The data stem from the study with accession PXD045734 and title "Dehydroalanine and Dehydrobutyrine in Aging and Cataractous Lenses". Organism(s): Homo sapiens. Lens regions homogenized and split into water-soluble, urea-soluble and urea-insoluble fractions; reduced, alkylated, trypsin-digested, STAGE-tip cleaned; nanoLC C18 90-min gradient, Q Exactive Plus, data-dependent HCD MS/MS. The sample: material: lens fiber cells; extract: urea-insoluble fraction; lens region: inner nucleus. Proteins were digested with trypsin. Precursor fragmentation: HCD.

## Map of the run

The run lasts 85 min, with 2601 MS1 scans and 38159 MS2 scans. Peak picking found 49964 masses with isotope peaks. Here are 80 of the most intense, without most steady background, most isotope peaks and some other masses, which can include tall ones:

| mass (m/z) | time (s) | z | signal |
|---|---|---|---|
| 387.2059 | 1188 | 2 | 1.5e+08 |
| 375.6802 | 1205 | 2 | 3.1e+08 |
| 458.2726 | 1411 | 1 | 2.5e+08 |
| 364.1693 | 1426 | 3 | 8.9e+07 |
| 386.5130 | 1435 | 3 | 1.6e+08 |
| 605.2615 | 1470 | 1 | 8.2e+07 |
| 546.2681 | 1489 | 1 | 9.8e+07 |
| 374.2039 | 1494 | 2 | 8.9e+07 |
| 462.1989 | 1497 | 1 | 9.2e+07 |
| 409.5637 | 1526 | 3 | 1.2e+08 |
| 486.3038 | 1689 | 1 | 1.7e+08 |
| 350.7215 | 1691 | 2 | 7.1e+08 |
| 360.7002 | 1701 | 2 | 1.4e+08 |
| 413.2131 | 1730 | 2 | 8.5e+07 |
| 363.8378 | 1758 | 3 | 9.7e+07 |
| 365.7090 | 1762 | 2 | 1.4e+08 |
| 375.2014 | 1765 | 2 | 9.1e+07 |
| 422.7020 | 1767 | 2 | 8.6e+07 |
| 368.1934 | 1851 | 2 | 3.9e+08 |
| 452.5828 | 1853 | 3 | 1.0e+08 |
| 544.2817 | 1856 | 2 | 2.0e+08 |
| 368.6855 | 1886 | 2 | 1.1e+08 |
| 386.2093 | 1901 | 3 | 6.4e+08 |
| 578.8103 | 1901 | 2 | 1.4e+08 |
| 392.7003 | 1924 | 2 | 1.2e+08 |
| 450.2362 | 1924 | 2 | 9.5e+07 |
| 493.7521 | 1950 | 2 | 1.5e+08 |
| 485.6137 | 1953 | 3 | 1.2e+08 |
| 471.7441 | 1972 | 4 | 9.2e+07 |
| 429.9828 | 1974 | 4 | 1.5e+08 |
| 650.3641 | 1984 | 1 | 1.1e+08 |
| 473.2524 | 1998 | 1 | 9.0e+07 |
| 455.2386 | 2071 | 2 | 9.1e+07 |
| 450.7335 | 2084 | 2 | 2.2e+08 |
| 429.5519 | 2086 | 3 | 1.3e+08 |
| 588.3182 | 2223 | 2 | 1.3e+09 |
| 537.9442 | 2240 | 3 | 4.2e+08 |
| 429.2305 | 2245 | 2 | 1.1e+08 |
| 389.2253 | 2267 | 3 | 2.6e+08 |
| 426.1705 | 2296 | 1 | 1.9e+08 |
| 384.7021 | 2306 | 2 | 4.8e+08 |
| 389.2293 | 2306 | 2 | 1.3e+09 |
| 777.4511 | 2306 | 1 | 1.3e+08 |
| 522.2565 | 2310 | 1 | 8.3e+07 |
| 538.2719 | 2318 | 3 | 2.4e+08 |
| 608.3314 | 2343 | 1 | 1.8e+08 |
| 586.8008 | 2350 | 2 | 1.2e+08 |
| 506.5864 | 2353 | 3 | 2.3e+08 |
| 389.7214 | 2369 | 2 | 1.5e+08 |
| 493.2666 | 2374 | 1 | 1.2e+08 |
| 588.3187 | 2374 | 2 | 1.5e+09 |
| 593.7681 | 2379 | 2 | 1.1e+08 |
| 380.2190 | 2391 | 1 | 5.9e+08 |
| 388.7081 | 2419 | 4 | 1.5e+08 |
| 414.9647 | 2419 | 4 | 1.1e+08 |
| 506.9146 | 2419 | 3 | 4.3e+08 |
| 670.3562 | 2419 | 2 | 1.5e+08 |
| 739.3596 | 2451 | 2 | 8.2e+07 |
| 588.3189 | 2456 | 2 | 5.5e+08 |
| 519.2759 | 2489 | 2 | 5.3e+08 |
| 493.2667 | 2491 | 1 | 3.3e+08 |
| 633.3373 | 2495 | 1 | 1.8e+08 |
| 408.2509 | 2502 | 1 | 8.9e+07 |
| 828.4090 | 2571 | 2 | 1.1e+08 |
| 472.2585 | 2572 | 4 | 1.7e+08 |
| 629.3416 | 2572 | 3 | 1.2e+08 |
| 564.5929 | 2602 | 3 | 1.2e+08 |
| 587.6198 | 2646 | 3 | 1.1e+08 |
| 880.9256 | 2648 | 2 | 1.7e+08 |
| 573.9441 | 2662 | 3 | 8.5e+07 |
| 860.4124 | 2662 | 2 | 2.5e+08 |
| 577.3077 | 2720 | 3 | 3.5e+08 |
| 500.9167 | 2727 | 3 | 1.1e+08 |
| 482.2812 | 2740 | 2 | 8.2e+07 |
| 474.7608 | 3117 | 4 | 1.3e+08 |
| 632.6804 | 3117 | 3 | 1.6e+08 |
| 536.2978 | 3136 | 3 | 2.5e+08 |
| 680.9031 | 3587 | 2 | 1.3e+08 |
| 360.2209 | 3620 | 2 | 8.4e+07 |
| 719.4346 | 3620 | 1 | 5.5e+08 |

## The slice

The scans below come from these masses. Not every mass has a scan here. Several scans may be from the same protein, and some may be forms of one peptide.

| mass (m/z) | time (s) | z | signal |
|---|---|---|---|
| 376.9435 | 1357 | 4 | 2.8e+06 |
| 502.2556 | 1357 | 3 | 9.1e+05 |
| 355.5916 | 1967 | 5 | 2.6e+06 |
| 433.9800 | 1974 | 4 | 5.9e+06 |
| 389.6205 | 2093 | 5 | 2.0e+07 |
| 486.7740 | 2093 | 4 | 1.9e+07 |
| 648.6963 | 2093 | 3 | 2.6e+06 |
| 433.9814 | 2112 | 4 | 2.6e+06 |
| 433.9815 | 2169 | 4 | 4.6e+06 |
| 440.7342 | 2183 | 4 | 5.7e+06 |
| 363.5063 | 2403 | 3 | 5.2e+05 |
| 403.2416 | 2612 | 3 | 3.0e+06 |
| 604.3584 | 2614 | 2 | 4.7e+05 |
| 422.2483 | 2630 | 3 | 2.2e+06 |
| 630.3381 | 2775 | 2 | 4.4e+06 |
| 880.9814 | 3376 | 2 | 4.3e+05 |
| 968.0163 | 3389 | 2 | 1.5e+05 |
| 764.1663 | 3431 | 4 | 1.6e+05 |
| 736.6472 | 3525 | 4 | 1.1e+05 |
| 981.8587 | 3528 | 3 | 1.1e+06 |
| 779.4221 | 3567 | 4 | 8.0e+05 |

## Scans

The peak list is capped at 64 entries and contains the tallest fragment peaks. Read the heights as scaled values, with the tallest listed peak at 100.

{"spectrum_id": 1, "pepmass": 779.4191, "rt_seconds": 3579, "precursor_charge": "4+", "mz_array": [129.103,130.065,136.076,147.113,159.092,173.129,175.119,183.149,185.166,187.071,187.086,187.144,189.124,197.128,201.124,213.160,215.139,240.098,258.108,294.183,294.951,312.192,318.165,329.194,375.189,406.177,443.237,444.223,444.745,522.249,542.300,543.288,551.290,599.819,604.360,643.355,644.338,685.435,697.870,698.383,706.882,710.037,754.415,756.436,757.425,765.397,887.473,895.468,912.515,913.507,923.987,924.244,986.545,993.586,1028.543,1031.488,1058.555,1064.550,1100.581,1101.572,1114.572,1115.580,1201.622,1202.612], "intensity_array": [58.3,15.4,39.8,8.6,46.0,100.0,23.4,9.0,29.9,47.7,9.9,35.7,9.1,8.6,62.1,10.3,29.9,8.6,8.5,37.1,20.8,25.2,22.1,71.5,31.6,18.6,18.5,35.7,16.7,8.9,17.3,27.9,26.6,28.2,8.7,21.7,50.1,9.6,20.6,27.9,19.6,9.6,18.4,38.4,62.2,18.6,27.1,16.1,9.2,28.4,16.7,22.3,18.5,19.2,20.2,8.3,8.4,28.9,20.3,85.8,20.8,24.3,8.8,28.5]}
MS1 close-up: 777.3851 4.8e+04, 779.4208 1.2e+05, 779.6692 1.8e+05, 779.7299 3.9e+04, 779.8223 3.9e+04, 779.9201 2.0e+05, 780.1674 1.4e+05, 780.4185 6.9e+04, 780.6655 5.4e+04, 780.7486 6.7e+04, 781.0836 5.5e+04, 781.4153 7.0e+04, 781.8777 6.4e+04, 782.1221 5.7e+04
Ion assignments: 175.119 y1 +R, 329.194 y3 +GP, 443.237 y4 +N, 542.300 y5 +V, 643.355 y6 +T, 756.436 y7 +L, 912.515 y9 +GV, 1114.572 y11 +SD, 1201.622 y12 +S, 604.360 b4, 887.473 b7 +PAD, 986.545 b8 +V, 1101.572 b9 +D, 551.290 b9^2, 599.819 b10^2 +P, 706.882 b12^2 +LT, 697.870 b12-H2O^2, 754.415 b13-H2O^2, 294.183 PLT-H2O internal, 312.192 PLT internal, 375.189 SSLS internal, 136.076 immonium Y, 1115.580 y11 M+1
Call: K(carb)YRIPADVDPLTITSSLSSDGVLTVNGPR
Certainty: 70%
Alternative assignments: (carb)-KYRIPADVDPLTITSSLSSDGVLTVNGPR (confidence 10%); other (confidence 20%)
The site of the modification is ambiguous.
From: Alpha-crystallin B chain (CRYAB, P02511), if the peptide is right

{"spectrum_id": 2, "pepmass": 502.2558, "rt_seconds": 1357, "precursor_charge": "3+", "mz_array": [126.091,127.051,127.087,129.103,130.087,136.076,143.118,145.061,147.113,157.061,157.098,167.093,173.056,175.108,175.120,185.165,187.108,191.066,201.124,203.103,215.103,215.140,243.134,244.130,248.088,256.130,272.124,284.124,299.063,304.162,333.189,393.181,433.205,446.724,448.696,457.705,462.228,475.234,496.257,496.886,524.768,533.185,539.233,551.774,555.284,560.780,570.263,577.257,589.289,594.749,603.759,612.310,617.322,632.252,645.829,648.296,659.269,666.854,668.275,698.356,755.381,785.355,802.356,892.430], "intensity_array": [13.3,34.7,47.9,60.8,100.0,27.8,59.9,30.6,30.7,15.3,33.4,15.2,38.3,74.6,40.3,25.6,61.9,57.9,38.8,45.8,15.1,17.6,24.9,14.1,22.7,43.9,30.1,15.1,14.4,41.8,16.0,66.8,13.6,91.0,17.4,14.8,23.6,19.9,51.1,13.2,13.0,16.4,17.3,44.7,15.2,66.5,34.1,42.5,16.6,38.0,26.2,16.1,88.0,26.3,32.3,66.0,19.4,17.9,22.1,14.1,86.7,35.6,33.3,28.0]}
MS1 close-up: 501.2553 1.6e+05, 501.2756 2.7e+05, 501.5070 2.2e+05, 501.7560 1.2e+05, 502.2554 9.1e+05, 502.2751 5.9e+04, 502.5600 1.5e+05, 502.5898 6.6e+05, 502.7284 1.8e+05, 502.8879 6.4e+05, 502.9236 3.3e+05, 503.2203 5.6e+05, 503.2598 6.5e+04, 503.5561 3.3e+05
Ion assignments: 175.120 y1 +R, 304.162 y2 +E, 433.205 y3 +E, 570.263 y4 +H, 698.356 y5 +K, 755.381 y6 +G, 446.724 y7^2 +H, 496.257 y8^2 +V, 560.780 y9^2 +E, 617.322 y10^2 +I, 666.854 y11^2 +V, 173.056 b2 +GD, 272.124 b3 +V, 551.774 y9-H2O^2, 145.061 a2, 244.130 a3
Call: GDVIEVHGKHEER
Certainty: 99%
From: Alpha-crystallin B chain (CRYAB, P02511)

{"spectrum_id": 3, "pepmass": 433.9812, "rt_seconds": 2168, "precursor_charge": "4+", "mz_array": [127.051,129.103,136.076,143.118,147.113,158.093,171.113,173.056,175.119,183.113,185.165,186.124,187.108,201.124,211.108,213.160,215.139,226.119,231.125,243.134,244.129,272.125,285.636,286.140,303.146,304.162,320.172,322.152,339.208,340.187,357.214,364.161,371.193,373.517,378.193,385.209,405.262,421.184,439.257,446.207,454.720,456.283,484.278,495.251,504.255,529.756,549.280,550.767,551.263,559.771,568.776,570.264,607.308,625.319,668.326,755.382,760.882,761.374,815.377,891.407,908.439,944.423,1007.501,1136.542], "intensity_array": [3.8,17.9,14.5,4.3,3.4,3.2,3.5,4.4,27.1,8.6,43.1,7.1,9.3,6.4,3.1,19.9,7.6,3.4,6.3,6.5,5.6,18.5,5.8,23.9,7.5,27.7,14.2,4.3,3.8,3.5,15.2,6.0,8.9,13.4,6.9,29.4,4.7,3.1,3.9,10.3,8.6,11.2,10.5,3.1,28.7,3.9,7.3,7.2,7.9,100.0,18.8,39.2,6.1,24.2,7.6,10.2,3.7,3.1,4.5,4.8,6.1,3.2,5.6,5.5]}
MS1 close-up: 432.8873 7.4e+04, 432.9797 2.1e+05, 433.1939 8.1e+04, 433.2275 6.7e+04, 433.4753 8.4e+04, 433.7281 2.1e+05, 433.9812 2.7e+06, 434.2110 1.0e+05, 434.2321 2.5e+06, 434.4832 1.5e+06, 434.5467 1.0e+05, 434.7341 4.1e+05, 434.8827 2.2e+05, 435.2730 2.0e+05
Against scan 2, the neutral mass is about 228.15 Da heavier. Recurring here: scan 2's y1, y2, y4 and y6.
Ion assignments: 175.119 y1 +R, 304.162 y2 +E, 570.264 y4 +HE, 285.636 y4^2, 755.382 y6 +GK, 378.193 y6^2, 908.439 y7 +H(ox), 454.720 y7^2, 1007.501 y8 +V, 504.255 y8^2, 1136.542 y9 +E, 568.776 y9^2, 625.319 y10^2 +I, 760.882 y13^2 +GDV, 213.160 b2 +VL, 385.209 b4 +GD, 484.278 b5 +V, 158.093 y1-NH3, 891.407 y7-NH3, 446.207 y7-NH3^2, 495.251 y8-H2O^2, 559.771 y9-H2O^2, 185.165 a2, 357.214 a4, 456.283 a5, 143.118 LG-CO internal, 171.113 LG internal, 173.056 GD internal, 186.124 GK internal, 215.139 IE-CO internal, 243.134 IE internal, 272.125 GDV internal, 286.140 LGD internal
Call: VLGDVIEVH(ox)GKHEER
Certainty: 90%
From: Alpha-crystallin B chain (CRYAB, P02511)

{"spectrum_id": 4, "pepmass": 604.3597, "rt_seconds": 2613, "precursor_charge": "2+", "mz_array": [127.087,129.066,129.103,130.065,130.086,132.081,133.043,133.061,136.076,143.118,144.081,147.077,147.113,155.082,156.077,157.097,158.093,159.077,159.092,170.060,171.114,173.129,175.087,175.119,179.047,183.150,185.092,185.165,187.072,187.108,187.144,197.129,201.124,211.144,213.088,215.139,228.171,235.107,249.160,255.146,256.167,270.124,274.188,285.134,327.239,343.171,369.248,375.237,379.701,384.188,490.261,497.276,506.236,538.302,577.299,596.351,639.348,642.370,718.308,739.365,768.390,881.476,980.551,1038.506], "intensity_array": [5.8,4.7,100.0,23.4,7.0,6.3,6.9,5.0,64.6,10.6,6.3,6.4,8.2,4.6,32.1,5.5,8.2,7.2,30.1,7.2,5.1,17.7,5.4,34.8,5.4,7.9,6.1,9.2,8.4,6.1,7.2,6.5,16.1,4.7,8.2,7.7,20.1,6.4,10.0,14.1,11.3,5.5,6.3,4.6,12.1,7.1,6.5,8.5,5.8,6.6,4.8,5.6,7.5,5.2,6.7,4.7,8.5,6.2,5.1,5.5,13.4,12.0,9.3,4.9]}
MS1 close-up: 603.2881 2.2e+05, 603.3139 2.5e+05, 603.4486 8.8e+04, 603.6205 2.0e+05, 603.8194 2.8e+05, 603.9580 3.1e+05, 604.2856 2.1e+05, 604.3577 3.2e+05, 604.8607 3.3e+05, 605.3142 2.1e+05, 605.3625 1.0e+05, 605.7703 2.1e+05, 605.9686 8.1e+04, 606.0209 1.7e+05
Ion assignments: 156.077 y1 +H, 255.146 y2 +V, 384.188 y3 +E, 497.276 y4 +I, 768.390 y7 +GDV, 881.476 y8 +L, 980.551 y9 +V, 228.171 b2 +VK, 327.239 b3 +V, 211.144 b2-NH3
Call: VKVLGDVIEVH
Certainty: 99%
From: Alpha-crystallin B chain (CRYAB, P02511)

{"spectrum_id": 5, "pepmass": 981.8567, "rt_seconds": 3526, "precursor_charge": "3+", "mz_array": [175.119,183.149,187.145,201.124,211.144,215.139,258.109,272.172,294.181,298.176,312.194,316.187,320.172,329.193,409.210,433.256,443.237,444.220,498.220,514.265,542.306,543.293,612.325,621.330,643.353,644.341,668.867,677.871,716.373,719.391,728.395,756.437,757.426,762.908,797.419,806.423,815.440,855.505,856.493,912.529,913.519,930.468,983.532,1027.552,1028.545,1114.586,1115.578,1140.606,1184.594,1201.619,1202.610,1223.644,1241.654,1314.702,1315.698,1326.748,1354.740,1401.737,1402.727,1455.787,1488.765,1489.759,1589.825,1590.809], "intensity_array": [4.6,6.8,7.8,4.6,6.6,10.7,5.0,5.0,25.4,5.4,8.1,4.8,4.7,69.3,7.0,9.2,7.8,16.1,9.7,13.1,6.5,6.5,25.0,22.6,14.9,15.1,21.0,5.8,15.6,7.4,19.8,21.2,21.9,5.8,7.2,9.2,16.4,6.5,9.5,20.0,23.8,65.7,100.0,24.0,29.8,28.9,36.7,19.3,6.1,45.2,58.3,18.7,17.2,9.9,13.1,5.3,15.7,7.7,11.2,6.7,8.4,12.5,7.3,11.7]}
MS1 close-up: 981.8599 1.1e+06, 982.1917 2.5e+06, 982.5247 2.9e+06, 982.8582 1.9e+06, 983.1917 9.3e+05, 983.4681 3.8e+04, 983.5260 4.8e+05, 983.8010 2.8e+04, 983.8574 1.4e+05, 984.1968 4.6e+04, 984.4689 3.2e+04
Ion assignments: 175.119 y1 +R, 272.172 y2 +P, 329.193 y3 +G, 443.237 y4 +N, 542.306 y5 +V, 643.353 y6 +T, 756.437 y7 +L, 855.505 y8 +V, 912.529 y9 +G, 1027.552 y10 +D, 1114.586 y11 +S, 1201.619 y12 +S, 1314.702 y13 +L, 1401.737 y14 +S, 1488.765 y15 +S, 1589.825 y16 +T, 320.172 b2 +YR, 433.256 b3 +I, 716.373 b6 +PAD, 815.440 b7 +V, 930.468 b8 +D, 514.265 b9^2 +P, 1140.606 b10 +L, 1241.654 b11 +T, 621.330 b11^2, 1354.740 b12 +I, 677.871 b12^2, 1455.787 b13 +T, 728.395 b13^2, 1184.594 y12-NH3, 1223.644 b11-H2O, 612.325 b11-H2O^2, 668.867 b12-H2O^2, 719.391 b13-H2O^2, 762.908 b14-H2O^2, 806.423 b15-H2O^2, 1326.748 a12, 183.149 IP-CO internal, 187.145 LT-CO internal, 201.124 SL internal, 211.144 IP internal, 215.139 LT internal, 294.181 PLT-H2O internal, 298.176 TIT-H2O internal, 312.194 PLT internal, 316.187 TIT internal, 498.220 PADVD internal, 1315.698 y13 M+1, 1489.759 y15 M+1
Call: YRIPADVDPLTITSSLSSDGVLTVNGPR
Certainty: 99%
From: Alpha-crystallin B chain (CRYAB, P02511)

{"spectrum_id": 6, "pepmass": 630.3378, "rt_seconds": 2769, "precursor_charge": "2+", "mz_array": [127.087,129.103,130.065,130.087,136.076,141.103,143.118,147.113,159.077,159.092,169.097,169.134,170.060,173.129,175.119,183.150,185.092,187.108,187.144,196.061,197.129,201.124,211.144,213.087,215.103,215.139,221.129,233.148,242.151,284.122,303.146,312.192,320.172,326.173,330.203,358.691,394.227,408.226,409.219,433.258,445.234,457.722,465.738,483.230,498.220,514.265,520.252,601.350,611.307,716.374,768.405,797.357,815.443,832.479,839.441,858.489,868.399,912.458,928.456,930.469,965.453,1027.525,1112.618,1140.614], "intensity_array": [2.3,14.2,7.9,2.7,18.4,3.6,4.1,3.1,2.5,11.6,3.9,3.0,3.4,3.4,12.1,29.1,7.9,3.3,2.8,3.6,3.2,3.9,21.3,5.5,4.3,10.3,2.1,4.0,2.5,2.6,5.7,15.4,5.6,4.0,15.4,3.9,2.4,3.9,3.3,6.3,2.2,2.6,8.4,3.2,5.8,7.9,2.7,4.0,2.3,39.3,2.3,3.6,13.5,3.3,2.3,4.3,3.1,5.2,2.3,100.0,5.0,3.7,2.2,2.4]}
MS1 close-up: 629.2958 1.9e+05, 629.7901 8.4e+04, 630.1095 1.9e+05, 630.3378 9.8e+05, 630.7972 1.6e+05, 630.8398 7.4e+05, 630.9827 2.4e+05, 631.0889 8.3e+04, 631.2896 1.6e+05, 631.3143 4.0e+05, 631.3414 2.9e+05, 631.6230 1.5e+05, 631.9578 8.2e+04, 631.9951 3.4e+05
Compared with scan 5, the neutral mass is about 1683.89 Da lighter. Shared peaks include scan 5's b2, b3, b6, b7, b8, b9^2 and b10.
Ion assignments: 233.148 y2 +LT, 330.203 y3 +P, 445.234 y4 +D, 320.172 b2 +YR, 433.258 b3 +I, 601.350 b5 +PA, 716.374 b6 +D, 358.691 b6^2, 815.443 b7 +V, 408.226 b7^2, 930.469 b8 +D, 465.738 b8^2, 1027.525 b9 +P, 514.265 b9^2, 1140.614 b10 +L, 215.139 y2-H2O, 312.192 y3-H2O, 303.146 b2-NH3, 912.458 b8-H2O, 1112.618 a10, 141.103 PA-CO internal, 169.097 PA internal, 183.150 IP-CO internal, 185.092 DP-CO internal, 187.108 DV-CO internal, 211.144 IP internal, 213.087 DP internal, 215.103 DV internal, 326.173 DPL internal, 498.220 PADVD internal, 136.076 immonium Y
Call: YRIPADVDPLT
Certainty: 99%
From: Alpha-crystallin B chain (CRYAB, P02511)

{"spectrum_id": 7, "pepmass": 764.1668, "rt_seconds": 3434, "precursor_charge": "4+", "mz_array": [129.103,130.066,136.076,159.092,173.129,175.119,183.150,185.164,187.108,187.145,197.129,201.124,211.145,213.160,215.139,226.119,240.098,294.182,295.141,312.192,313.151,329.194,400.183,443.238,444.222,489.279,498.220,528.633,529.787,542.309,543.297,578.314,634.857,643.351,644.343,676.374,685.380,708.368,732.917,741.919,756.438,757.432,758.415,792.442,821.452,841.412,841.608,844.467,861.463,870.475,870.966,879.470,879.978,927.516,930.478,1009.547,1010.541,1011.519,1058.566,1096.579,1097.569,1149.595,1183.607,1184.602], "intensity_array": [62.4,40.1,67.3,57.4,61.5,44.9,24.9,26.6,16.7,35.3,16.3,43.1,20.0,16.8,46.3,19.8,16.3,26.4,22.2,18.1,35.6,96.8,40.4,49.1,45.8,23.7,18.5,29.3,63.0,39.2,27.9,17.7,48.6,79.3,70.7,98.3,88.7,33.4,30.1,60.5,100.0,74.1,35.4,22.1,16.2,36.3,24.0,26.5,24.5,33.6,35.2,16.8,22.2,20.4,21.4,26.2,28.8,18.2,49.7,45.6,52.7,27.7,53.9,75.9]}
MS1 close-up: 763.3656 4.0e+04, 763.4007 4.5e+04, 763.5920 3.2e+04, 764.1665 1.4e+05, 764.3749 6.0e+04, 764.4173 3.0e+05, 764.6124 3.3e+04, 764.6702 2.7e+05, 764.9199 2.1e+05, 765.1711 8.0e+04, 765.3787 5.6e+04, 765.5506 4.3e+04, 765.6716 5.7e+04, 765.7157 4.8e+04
Against scan 5, the neutral mass is about 110.09 Da heavier. Recurring here: that scan's y1, y3, y4, y5, y6 and y7.
Ion assignments: 175.119 y1 +R, 329.194 y3 +GP, 443.238 y4 +N, 542.309 y5 +V, 643.351 y6 +T, 756.438 y7 +L, 1009.547 y10 +D(-h2o)GV, 1096.579 y11 +S, 1183.607 y12 +S, 844.467 b7, 1058.566 b9 +VD, 529.787 b9^2, 578.314 b10^2 +P, 634.857 b11^2 +L, 685.380 b12^2 +T, 741.919 b13^2 +I, 792.442 b14^2 +T, 528.633 b14^3, 879.470 b16^2 +SS, 1149.595 b22^2, 676.374 b12-H2O^2, 732.917 b13-H2O^2, 870.475 b16-H2O^2, 870.966 b16-NH3^2, 927.516 b17-NH3^2, 173.129 SL-CO internal, 183.150 IP-CO internal, 185.164 VL-CO internal, 187.145 LT-CO internal, 197.129 LT-H2O internal, 201.124 SL internal, 211.145 IP internal, 213.160 VL internal, 215.139 LT internal, 294.182 PLT-H2O internal, 312.192 PLT internal, 498.220 PADVD internal, 136.076 immonium Y, 879.978 b16^2 M+1, 1184.602 y12 M+1
Call: KYRIPADVDPLTITSSLSSD(-h2o)GVLTVNGPR
Certainty: 80%
Alternative assignments: KYRIPADVDPLTITSSLSS(-h2o)DGVLTVNGPR (confidence 5%); other (confidence 15%)
The site of the modification is ambiguous.
From: Alpha-crystallin B chain (CRYAB, P02511)

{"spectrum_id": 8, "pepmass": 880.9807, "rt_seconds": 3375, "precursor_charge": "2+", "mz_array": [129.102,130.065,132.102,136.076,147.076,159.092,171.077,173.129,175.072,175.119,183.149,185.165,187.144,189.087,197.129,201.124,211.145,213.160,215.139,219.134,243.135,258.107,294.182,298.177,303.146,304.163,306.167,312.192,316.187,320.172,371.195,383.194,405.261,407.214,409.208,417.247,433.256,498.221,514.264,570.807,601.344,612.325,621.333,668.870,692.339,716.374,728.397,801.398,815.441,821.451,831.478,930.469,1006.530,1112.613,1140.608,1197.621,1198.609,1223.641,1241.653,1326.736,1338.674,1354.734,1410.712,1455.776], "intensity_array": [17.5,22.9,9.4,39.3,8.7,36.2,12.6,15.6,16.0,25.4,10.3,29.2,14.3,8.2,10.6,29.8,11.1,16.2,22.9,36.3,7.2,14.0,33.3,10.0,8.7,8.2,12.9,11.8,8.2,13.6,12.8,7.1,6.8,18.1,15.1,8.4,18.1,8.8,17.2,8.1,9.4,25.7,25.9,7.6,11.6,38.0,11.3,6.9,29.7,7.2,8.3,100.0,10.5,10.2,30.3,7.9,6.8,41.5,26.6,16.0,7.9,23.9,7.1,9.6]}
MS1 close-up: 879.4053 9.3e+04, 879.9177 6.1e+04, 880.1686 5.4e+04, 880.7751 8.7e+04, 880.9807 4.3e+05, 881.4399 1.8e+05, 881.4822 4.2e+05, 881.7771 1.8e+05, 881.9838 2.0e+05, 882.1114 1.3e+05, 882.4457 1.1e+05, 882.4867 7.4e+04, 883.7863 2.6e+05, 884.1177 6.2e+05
Against scan 6, this peptide measures about 501.29 Da heavier. Recurring here: that scan's b2, b3, b5, b6, b7, b8, b9^2 and b10. Moved by the same mass: that scan's y3 to 831.478 (y8 here).
Ion assignments: 132.102 y1 +L, 219.134 y2 +S, 306.167 y3 +S, 407.214 y4 +T, 831.478 y8, 320.172 b2 +YR, 433.256 b3 +I, 601.344 b5 +PA, 716.374 b6 +D, 815.441 b7 +V, 930.469 b8 +D, 514.264 b9^2 +P, 1140.608 b10 +L, 570.807 b10^2, 1241.653 b11 +T, 621.333 b11^2, 1354.734 b12 +I, 1455.776 b13 +T, 728.397 b13^2, 201.124 y2-H2O, 303.146 b2-NH3, 1223.641 b11-H2O, 612.325 b11-H2O^2, 668.870 b12-H2O^2, 405.261 a3, 1112.613 a10, 1326.736 a12, 147.076 SS-CO internal, 171.077 TS-H2O internal, 175.072 SS internal, 183.149 IP-CO internal, 187.144 LT-CO internal, 189.087 TS internal, 197.129 LT-H2O internal, 211.145 IP internal, 215.139 LT internal, 294.182 PLT-H2O internal, 298.177 TIT-H2O internal, 312.192 PLT internal, 316.187 TIT internal, 383.194 PADV internal, 498.221 PADVD internal, 136.076 immonium Y
Call: YRIPADVDPLTITSSL
Certainty: 99%
From: Alpha-crystallin B chain (CRYAB, P02511)

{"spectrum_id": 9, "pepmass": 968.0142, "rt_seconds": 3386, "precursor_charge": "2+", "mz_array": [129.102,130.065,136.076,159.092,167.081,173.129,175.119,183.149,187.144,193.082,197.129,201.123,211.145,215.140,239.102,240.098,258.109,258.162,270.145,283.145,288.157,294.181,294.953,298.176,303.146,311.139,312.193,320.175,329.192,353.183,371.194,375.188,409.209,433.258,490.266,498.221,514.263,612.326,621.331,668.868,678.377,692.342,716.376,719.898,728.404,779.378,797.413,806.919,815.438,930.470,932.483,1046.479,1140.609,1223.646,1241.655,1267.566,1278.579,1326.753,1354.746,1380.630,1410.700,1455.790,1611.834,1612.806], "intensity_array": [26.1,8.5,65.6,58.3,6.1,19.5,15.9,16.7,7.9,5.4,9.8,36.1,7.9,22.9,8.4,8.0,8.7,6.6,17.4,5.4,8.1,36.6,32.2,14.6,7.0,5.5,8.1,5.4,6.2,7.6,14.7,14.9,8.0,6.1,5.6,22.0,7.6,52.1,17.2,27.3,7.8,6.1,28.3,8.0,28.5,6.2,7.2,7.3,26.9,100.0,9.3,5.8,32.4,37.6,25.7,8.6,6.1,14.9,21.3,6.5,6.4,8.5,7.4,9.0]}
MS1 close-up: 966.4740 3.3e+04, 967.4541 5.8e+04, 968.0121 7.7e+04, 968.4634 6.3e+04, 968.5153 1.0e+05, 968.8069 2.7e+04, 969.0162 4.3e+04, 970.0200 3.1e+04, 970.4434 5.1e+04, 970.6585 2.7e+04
Against scan 8, this peptide measures about 174.07 Da heavier. Recurring here: that scan's b8, b9^2, b10, b11, b11^2, b12, b13 and b13^2.
Ion assignments: 193.082 y2 +SS, 320.175 b2 +YR, 433.258 b3 +I, 716.376 b6 +PAD, 815.438 b7 +V, 930.470 b8 +D, 514.263 b9^2 +P, 1140.609 b10 +L, 1241.655 b11 +T, 621.331 b11^2, 1354.746 b12 +I, 1455.790 b13 +T, 728.404 b13^2, 288.157 y3-H2O, 375.188 y4-H2O, 303.146 b2-NH3, 1223.646 b11-H2O, 612.326 b11-H2O^2, 668.868 b12-H2O^2, 1611.834 b15-H2O, 1612.806 b15-NH3, 806.919 b15-NH3^2, 1326.753 a12, 173.129 SL-CO internal, 183.149 IP-CO internal, 187.144 LT-CO internal, 197.129 LT-H2O internal, 201.123 SL internal, 211.145 IP internal, 215.140 LT internal, 294.181 PLT-H2O internal, 312.193 PLT internal, 498.221 PADVD internal, 136.076 immonium Y
Call: YRIPADVDPLTITSSLSS
Certainty: 99%
From: Alpha-crystallin B chain (CRYAB, P02511)

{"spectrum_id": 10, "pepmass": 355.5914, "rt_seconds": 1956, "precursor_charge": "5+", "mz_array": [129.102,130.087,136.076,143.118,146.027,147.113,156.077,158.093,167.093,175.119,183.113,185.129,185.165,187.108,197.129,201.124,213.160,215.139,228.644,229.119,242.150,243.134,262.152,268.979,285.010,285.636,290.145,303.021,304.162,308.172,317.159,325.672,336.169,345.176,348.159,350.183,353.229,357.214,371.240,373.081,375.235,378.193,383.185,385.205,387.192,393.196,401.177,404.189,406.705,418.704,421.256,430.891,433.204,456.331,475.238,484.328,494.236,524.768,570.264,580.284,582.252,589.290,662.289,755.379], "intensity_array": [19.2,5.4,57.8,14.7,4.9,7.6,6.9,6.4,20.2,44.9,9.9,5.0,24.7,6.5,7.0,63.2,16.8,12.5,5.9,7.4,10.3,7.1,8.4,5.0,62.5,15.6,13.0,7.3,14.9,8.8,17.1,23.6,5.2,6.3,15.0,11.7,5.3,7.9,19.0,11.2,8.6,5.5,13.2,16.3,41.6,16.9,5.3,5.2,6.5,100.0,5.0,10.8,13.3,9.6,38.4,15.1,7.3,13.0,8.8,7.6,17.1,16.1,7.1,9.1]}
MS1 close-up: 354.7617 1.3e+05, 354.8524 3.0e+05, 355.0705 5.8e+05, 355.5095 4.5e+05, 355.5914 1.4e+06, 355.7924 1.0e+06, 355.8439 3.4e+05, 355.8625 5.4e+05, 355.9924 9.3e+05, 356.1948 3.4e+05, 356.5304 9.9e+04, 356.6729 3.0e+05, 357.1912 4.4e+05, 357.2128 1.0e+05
Against scan 3, the neutral mass is about 41.02 Da heavier. The peaks in common include scan 3's b2, b4, y1, y2, y4 and y4^2. Shifted by that mass, divided by the ion's charge: scan 3's y7^2 to 475.238, y8^2 to 524.768, y9^2 to 589.290.
Ion assignments: 175.119 y1 +R, 304.162 y2 +E, 433.204 y3 +E, 570.264 y4 +H, 285.636 y4^2, 755.379 y5 +K(cam), 378.193 y5^2, 406.705 y6^2 +G, 475.238 y7^2 +H, 317.159 y7^3, 524.768 y8^2 +V, 350.183 y8^3, 589.290 y9^2 +E, 393.196 y9^3, 430.891 y10^3 +I, 213.160 b2 +VL, 385.205 b4 +GD, 158.093 y1-NH3, 580.284 y9-H2O^2, 185.165 a2, 357.214 a4
Call: VLGDVIEVHGK(cam)HEER
Certainty: 50%
Alternative assignments: VLGDVIEVH(cam)GKHEER (confidence 35%)
The site of the modification is ambiguous.
From: Alpha-crystallin B chain (CRYAB, P02511)

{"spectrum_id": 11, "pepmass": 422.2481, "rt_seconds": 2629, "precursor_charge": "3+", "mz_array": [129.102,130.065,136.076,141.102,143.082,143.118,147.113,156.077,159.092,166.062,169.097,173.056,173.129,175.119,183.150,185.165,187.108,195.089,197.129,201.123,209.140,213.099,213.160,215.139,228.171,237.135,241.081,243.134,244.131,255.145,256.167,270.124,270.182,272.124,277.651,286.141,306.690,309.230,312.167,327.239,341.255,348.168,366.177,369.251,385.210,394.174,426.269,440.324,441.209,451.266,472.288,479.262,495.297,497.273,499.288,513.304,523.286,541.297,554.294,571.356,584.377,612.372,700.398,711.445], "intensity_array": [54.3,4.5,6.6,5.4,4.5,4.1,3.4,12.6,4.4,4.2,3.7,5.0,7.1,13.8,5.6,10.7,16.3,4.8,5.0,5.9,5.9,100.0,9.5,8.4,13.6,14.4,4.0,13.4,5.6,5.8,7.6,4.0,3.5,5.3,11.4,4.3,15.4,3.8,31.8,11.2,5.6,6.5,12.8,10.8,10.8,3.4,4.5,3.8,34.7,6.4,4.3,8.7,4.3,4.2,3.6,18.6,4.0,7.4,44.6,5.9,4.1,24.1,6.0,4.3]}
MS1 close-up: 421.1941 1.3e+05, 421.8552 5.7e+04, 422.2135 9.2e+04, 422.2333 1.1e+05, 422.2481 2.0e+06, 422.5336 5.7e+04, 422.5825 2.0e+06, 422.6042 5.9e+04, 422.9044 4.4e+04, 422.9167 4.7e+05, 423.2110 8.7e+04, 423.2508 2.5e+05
Relative to scan 4, the neutral mass is about 57.02 Da heavier. Recurring here: that scan's b2 and b3. Shifted by that mass: that scan's y1 to 213.099 (y2 here), y2 to 312.167 (y3 here), y3 to 441.209 (y4 here), y4 to 554.294 (y5 here).
Ion assignments: 213.099 y2 +HG, 312.167 y3 +V, 441.209 y4 +E, 554.294 y5 +I, 277.651 y5^2, 228.171 b2 +VK, 327.239 b3 +V, 440.324 b4 +L, 612.372 b6 +GD, 306.690 b6^2, 711.445 b7 +V, 195.089 y2-H2O, 309.230 b3-H2O, 584.377 a6, 173.056 GD internal, 185.165 VL-CO internal, 209.140 VH-CO internal, 213.160 VL internal, 215.139 IE-CO internal, 237.135 VH internal, 243.134 IE internal, 270.182 VLG internal, 272.124 GDV internal, 286.141 LGD internal, 341.255 KVL internal, 348.168 EVH-H2O internal, 366.177 EVH internal, 385.210 VLGD internal, 479.262 IEVH internal
Call: VKVLGDVIEVHG
Certainty: 99%
From: Alpha-crystallin B chain (CRYAB, P02511)

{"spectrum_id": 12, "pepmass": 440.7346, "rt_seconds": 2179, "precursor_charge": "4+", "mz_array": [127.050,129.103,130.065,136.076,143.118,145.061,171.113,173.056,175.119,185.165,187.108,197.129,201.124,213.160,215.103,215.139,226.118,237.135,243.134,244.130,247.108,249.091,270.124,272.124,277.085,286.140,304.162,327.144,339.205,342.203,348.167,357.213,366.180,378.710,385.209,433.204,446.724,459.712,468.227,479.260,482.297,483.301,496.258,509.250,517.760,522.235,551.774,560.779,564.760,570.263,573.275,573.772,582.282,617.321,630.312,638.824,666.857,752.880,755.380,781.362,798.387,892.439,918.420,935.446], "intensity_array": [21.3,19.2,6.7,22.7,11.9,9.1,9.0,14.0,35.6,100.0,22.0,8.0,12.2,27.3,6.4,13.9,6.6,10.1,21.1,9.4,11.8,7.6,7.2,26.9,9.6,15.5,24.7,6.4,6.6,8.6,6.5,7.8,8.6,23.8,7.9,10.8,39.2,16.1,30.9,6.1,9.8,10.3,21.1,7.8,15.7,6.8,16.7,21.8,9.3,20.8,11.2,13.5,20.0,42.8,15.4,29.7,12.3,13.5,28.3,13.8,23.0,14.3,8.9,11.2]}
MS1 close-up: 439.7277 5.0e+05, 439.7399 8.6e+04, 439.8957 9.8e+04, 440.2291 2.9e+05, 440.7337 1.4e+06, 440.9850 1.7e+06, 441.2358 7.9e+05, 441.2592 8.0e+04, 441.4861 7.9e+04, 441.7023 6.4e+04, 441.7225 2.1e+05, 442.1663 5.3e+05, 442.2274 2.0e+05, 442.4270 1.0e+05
Relative to scan 3, this peptide measures about 27.01 Da heavier. Recurring here: that scan's y1, y2, y4 and y6.
Ion assignments: 175.119 y1 +R, 304.162 y2 +E, 433.204 y3 +E, 570.263 y4 +H, 755.380 y6 +GK, 892.439 y7 +H, 446.724 y7^2, 496.258 y8^2 +V, 560.779 y9^2 +E, 617.321 y10^2 +I, 666.857 y11^2 +V, 752.880 y13^2 +GD, 551.774 y9-H2O^2, 272.124 GDV internal, 286.140 LGD internal, 342.203 VIE internal, 348.167 EVH-H2O internal, 366.180 EVH internal, 385.209 LGDV internal, 479.260 IEVH internal
Call: (carb)-VLGDVIEVHGKHEER
Certainty: 55%
Alternative assignments: VLGDVIEVHGK(carb)HEER (confidence 25%); other (confidence 20%)
The site of the modification is ambiguous.
From: Alpha-crystallin B chain (CRYAB, P02511), if the peptide is right

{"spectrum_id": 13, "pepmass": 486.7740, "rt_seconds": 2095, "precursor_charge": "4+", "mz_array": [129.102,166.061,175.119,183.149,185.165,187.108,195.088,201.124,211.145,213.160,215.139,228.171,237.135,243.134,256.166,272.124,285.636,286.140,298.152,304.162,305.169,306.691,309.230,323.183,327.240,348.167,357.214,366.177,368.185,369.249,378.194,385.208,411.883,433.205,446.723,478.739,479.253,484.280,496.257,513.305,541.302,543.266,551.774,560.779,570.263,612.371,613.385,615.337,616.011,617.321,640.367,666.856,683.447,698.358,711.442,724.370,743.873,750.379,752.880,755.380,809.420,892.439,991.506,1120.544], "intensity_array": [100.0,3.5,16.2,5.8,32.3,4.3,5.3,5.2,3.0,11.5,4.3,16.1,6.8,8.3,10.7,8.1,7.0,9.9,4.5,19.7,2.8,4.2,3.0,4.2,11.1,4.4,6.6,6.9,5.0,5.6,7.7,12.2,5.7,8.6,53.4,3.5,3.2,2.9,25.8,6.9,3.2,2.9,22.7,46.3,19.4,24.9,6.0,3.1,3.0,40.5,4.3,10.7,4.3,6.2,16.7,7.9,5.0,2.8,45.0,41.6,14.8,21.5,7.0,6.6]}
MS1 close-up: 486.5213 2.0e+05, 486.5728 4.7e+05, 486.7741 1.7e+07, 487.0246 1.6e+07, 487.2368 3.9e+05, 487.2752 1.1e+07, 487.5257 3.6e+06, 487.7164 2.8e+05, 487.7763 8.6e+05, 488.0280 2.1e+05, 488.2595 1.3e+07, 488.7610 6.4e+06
Against scan 2, this peptide measures about 439.32 Da heavier. The peaks in common include that scan's y4, y5, y6, y7^2, y8^2, y9^2, y10^2 and y11^2. Moved by the same mass: that scan's b2 to 612.371 (b6 here), b3 to 711.442 (b7 here).
Ion assignments: 175.119 y1 +R, 304.162 y2 +E, 433.205 y3 +E, 570.263 y4 +H, 285.636 y4^2, 698.358 y5 +K, 755.380 y6 +G, 378.194 y6^2, 892.439 y7 +H, 446.723 y7^2, 298.152 y7^3, 991.506 y8 +V, 496.257 y8^2, 1120.544 y9 +E, 560.779 y9^2, 617.321 y10^2 +I, 411.883 y10^3, 666.856 y11^2 +V, 724.370 y12^2 +D, 752.880 y13^2 +G, 809.420 y14^2 +L, 228.171 b2 +VK, 327.240 b3 +V, 612.371 b6 +LGD, 306.691 b6^2, 711.442 b7 +V, 551.774 y9-H2O^2, 743.873 y13-H2O^2, 211.145 b2-NH3, 309.230 b3-H2O, 683.447 a7, 185.165 VL-CO internal, 195.088 HG internal, 213.160 VL internal, 215.139 IE-CO internal, 237.135 VH internal, 243.134 IE internal, 272.124 GDV internal, 286.140 LGD internal, 323.183 HGK internal, 348.167 EVH-H2O internal, 366.177 EVH internal, 385.208 VLGD internal
Call: VKVLGDVIEVHGKHEER
Certainty: 99%
From: Alpha-crystallin B chain (CRYAB, P02511)

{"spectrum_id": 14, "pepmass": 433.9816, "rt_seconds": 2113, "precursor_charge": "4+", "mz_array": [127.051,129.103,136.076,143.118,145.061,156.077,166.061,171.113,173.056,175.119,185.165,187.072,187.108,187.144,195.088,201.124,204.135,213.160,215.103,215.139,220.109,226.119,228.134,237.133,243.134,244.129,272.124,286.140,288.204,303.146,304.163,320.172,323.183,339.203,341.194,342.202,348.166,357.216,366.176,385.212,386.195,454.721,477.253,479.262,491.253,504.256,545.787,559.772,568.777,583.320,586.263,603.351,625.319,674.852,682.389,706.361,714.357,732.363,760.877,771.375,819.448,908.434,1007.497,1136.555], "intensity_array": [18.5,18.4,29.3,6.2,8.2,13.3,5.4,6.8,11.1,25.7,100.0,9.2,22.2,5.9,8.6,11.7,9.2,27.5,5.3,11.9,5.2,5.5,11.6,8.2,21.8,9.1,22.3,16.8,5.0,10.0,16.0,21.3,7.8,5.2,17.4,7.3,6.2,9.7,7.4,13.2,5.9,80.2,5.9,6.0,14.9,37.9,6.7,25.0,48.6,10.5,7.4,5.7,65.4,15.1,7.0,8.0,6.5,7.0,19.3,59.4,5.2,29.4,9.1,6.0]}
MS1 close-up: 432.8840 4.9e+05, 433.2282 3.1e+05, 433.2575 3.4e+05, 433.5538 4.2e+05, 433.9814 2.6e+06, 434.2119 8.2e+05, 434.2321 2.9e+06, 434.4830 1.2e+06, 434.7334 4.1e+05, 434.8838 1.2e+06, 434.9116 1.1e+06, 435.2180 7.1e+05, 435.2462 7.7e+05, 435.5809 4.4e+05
Same precursor as scan 3. A modification may sit on another residue here, which would move the fragments between the two sites. Recurring here: scan 3's y7, y7^2, y8, y8^2, y9, y9^2, y10^2 and y13^2.
Ion assignments: 175.119 y1 +R, 304.163 y2 +E, 586.263 y4 +H(ox)E, 714.357 y5 +K, 771.375 y6 +G, 386.195 y6^2, 908.434 y7 +H, 454.721 y7^2, 1007.497 y8 +V, 504.256 y8^2, 1136.555 y9 +E, 568.777 y9^2, 625.319 y10^2 +I, 674.852 y11^2 +V, 732.363 y12^2 +D, 760.877 y13^2 +G, 213.160 b2 +VL, 385.212 b4 +GD, 477.253 b13^3, 559.772 y9-H2O^2, 185.165 a2, 357.216 a4, 143.118 LG-CO internal, 145.061 GD-CO internal, 171.113 LG internal, 173.056 GD internal, 187.108 DV-CO internal, 195.088 HG internal, 215.103 DV internal, 215.139 IE-CO internal, 237.133 VH internal, 243.134 IE internal, 272.124 GDV internal, 286.140 LGD internal, 323.183 HGK internal, 342.202 VIE internal, 348.166 EVH-H2O internal, 366.176 EVH internal, 479.262 IEVH internal
Call: VLGDVIEVHGKH(ox)EER
Certainty: 75%
Alternative assignments: other (confidence 25%)
From: Alpha-crystallin B chain (CRYAB, P02511), if the peptide is right

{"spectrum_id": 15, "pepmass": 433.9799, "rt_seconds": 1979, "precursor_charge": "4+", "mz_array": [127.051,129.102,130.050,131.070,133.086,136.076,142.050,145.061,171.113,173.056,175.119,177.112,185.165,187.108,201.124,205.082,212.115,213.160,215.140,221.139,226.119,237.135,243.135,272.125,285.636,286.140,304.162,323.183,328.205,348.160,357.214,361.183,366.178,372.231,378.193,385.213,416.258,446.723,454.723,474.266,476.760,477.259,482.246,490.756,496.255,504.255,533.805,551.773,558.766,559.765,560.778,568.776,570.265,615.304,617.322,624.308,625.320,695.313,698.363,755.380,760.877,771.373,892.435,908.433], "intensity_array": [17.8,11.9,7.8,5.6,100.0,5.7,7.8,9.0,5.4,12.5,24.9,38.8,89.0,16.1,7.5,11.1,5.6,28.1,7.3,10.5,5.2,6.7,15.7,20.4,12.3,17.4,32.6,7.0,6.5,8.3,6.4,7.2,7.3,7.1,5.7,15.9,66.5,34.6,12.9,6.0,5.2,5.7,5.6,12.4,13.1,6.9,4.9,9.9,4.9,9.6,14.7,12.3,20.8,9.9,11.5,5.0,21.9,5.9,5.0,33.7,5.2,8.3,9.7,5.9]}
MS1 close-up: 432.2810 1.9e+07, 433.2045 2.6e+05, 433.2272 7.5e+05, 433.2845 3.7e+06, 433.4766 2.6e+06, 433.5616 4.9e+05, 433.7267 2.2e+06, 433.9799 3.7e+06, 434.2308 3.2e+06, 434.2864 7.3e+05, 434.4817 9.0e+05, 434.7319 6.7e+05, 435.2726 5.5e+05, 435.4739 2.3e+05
Same precursor as scan 3, but 3 min earlier. Recurring here: that scan's y6, y6^2, y7, y7^2, y8^2, y9^2, y10^2 and y13^2.
Ion assignments: 175.119 y1 +R, 304.162 y2 +E, 570.265 y4 +HE, 285.636 y4^2, 698.363 y5 +K, 755.380 y6 +G, 378.193 y6^2, 908.433 y7 +H(ox), 454.723 y7^2, 504.255 y8^2 +V, 568.776 y9^2 +E, 625.320 y10^2 +I, 760.877 y13^2 +GDV, 213.160 b2 +VL, 385.213 b4 +GD, 477.259 b13^3, 185.165 a2, 357.214 a4, 272.125 GDV internal, 286.140 LGD internal, 323.183 GKH internal
Call: VLGDVIEVH(ox)GKHEER
Certainty: 70%
Alternative assignments: other (confidence 30%)
From: Alpha-crystallin B chain (CRYAB, P02511), if the peptide is right

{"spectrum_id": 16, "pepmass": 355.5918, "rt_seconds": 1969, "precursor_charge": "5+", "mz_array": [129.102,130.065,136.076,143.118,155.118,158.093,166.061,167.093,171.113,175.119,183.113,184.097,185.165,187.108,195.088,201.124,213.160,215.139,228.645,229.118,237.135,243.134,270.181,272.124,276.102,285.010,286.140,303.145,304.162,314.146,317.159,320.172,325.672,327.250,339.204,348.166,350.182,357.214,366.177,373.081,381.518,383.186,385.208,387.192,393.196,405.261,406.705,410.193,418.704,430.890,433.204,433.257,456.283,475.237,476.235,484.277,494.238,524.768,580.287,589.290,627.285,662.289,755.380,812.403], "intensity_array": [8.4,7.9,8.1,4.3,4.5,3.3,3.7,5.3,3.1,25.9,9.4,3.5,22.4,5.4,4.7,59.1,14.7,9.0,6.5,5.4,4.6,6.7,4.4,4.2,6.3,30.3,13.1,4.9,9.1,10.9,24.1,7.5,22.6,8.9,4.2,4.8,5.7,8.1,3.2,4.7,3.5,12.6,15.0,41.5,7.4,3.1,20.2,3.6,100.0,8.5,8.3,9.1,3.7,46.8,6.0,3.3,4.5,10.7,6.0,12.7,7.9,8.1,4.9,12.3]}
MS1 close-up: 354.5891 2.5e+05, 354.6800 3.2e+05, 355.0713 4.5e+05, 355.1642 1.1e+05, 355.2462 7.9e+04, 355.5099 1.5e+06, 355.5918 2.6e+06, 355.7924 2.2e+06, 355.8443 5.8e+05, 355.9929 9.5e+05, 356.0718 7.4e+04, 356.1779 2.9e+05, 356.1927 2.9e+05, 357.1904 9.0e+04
Compared with scan 3, the neutral mass is about 41.03 Da heavier. The peaks in common include scan 3's b2, b4, b5, y1 and y2. Shifted by that mass, divided by the ion's charge: that scan's y7^2 to 475.237, y8^2 to 524.768, y9^2 to 589.290.
Ion assignments: 175.119 y1 +R, 304.162 y2 +E, 433.204 y3 +E, 627.285 y4 +H(cam), 314.146 y4^2, 755.380 y5 +K, 812.403 y6 +G, 406.705 y6^2, 475.237 y7^2 +H, 317.159 y7^3, 524.768 y8^2 +V, 350.182 y8^3, 589.290 y9^2 +E, 393.196 y9^3, 430.890 y10^3 +I, 213.160 b2 +VL, 270.181 b3 +G, 385.208 b4 +D, 484.277 b5 +V, 158.093 y1-NH3, 580.287 y9-H2O^2, 185.165 a2, 357.214 a4, 456.283 a5, 272.124 GDV internal, 286.140 LGD internal, 348.166 EVH-H2O internal, 366.177 EVH internal
Call: VLGDVIEVHGKH(cam)EER
Certainty: 70%
Alternative assignments: other (confidence 30%)
From: Alpha-crystallin B chain (CRYAB, P02511), if the peptide is right

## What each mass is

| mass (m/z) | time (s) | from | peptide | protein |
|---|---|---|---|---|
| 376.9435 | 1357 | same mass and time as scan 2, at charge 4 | GDVIEVHGKHEER | CRYAB |
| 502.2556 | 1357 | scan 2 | GDVIEVHGKHEER | CRYAB |
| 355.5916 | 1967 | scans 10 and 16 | VLGDVIEVHGKH(cam)EER (uncertain) | CRYAB, if the peptide is right |
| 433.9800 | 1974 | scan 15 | VLGDVIEVH(ox)GKHEER (uncertain) | CRYAB, if the peptide is right |
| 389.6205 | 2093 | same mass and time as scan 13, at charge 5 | VKVLGDVIEVHGKHEER | CRYAB |
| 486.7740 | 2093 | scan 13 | VKVLGDVIEVHGKHEER | CRYAB |
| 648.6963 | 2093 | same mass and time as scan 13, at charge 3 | VKVLGDVIEVHGKHEER | CRYAB |
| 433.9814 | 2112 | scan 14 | VLGDVIEVHGKH(ox)EER (uncertain) | CRYAB, if the peptide is right |
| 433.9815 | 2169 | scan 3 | VLGDVIEVH(ox)GKHEER | CRYAB |
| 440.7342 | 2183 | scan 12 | (carb)-VLGDVIEVHGKHEER (uncertain) | CRYAB, if the peptide is right |
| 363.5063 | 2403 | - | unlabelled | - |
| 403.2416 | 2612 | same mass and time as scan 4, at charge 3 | VKVLGDVIEVH | CRYAB |
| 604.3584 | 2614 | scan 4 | VKVLGDVIEVH | CRYAB |
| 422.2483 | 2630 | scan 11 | VKVLGDVIEVHG | CRYAB |
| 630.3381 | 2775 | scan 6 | YRIPADVDPLT | CRYAB |
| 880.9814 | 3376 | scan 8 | YRIPADVDPLTITSSL | CRYAB |
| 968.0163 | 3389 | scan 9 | YRIPADVDPLTITSSLSS | CRYAB |
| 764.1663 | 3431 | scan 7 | KYRIPADVDPLTITSSLSSD(-h2o)GVLTVNGPR (site uncertain) | CRYAB |
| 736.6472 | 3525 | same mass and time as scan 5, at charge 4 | YRIPADVDPLTITSSLSSDGVLTVNGPR | CRYAB |
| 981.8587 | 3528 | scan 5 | YRIPADVDPLTITSSLSSDGVLTVNGPR | CRYAB |
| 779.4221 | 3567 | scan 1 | K(carb)YRIPADVDPLTITSSLSSDGVLTVNGPR (uncertain) | CRYAB, if the peptide is right |

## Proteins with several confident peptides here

- Scans 2, 3, 4, 5, 6, 7, 8, 9, 10, 11 and 13: 10 peptides of Alpha-crystallin B chain (CRYAB, P02511). These scans cover residues 91-107 and 121-149 of its 175 residues. Scans 1, 12, 14, 15 and 16 may belong here too.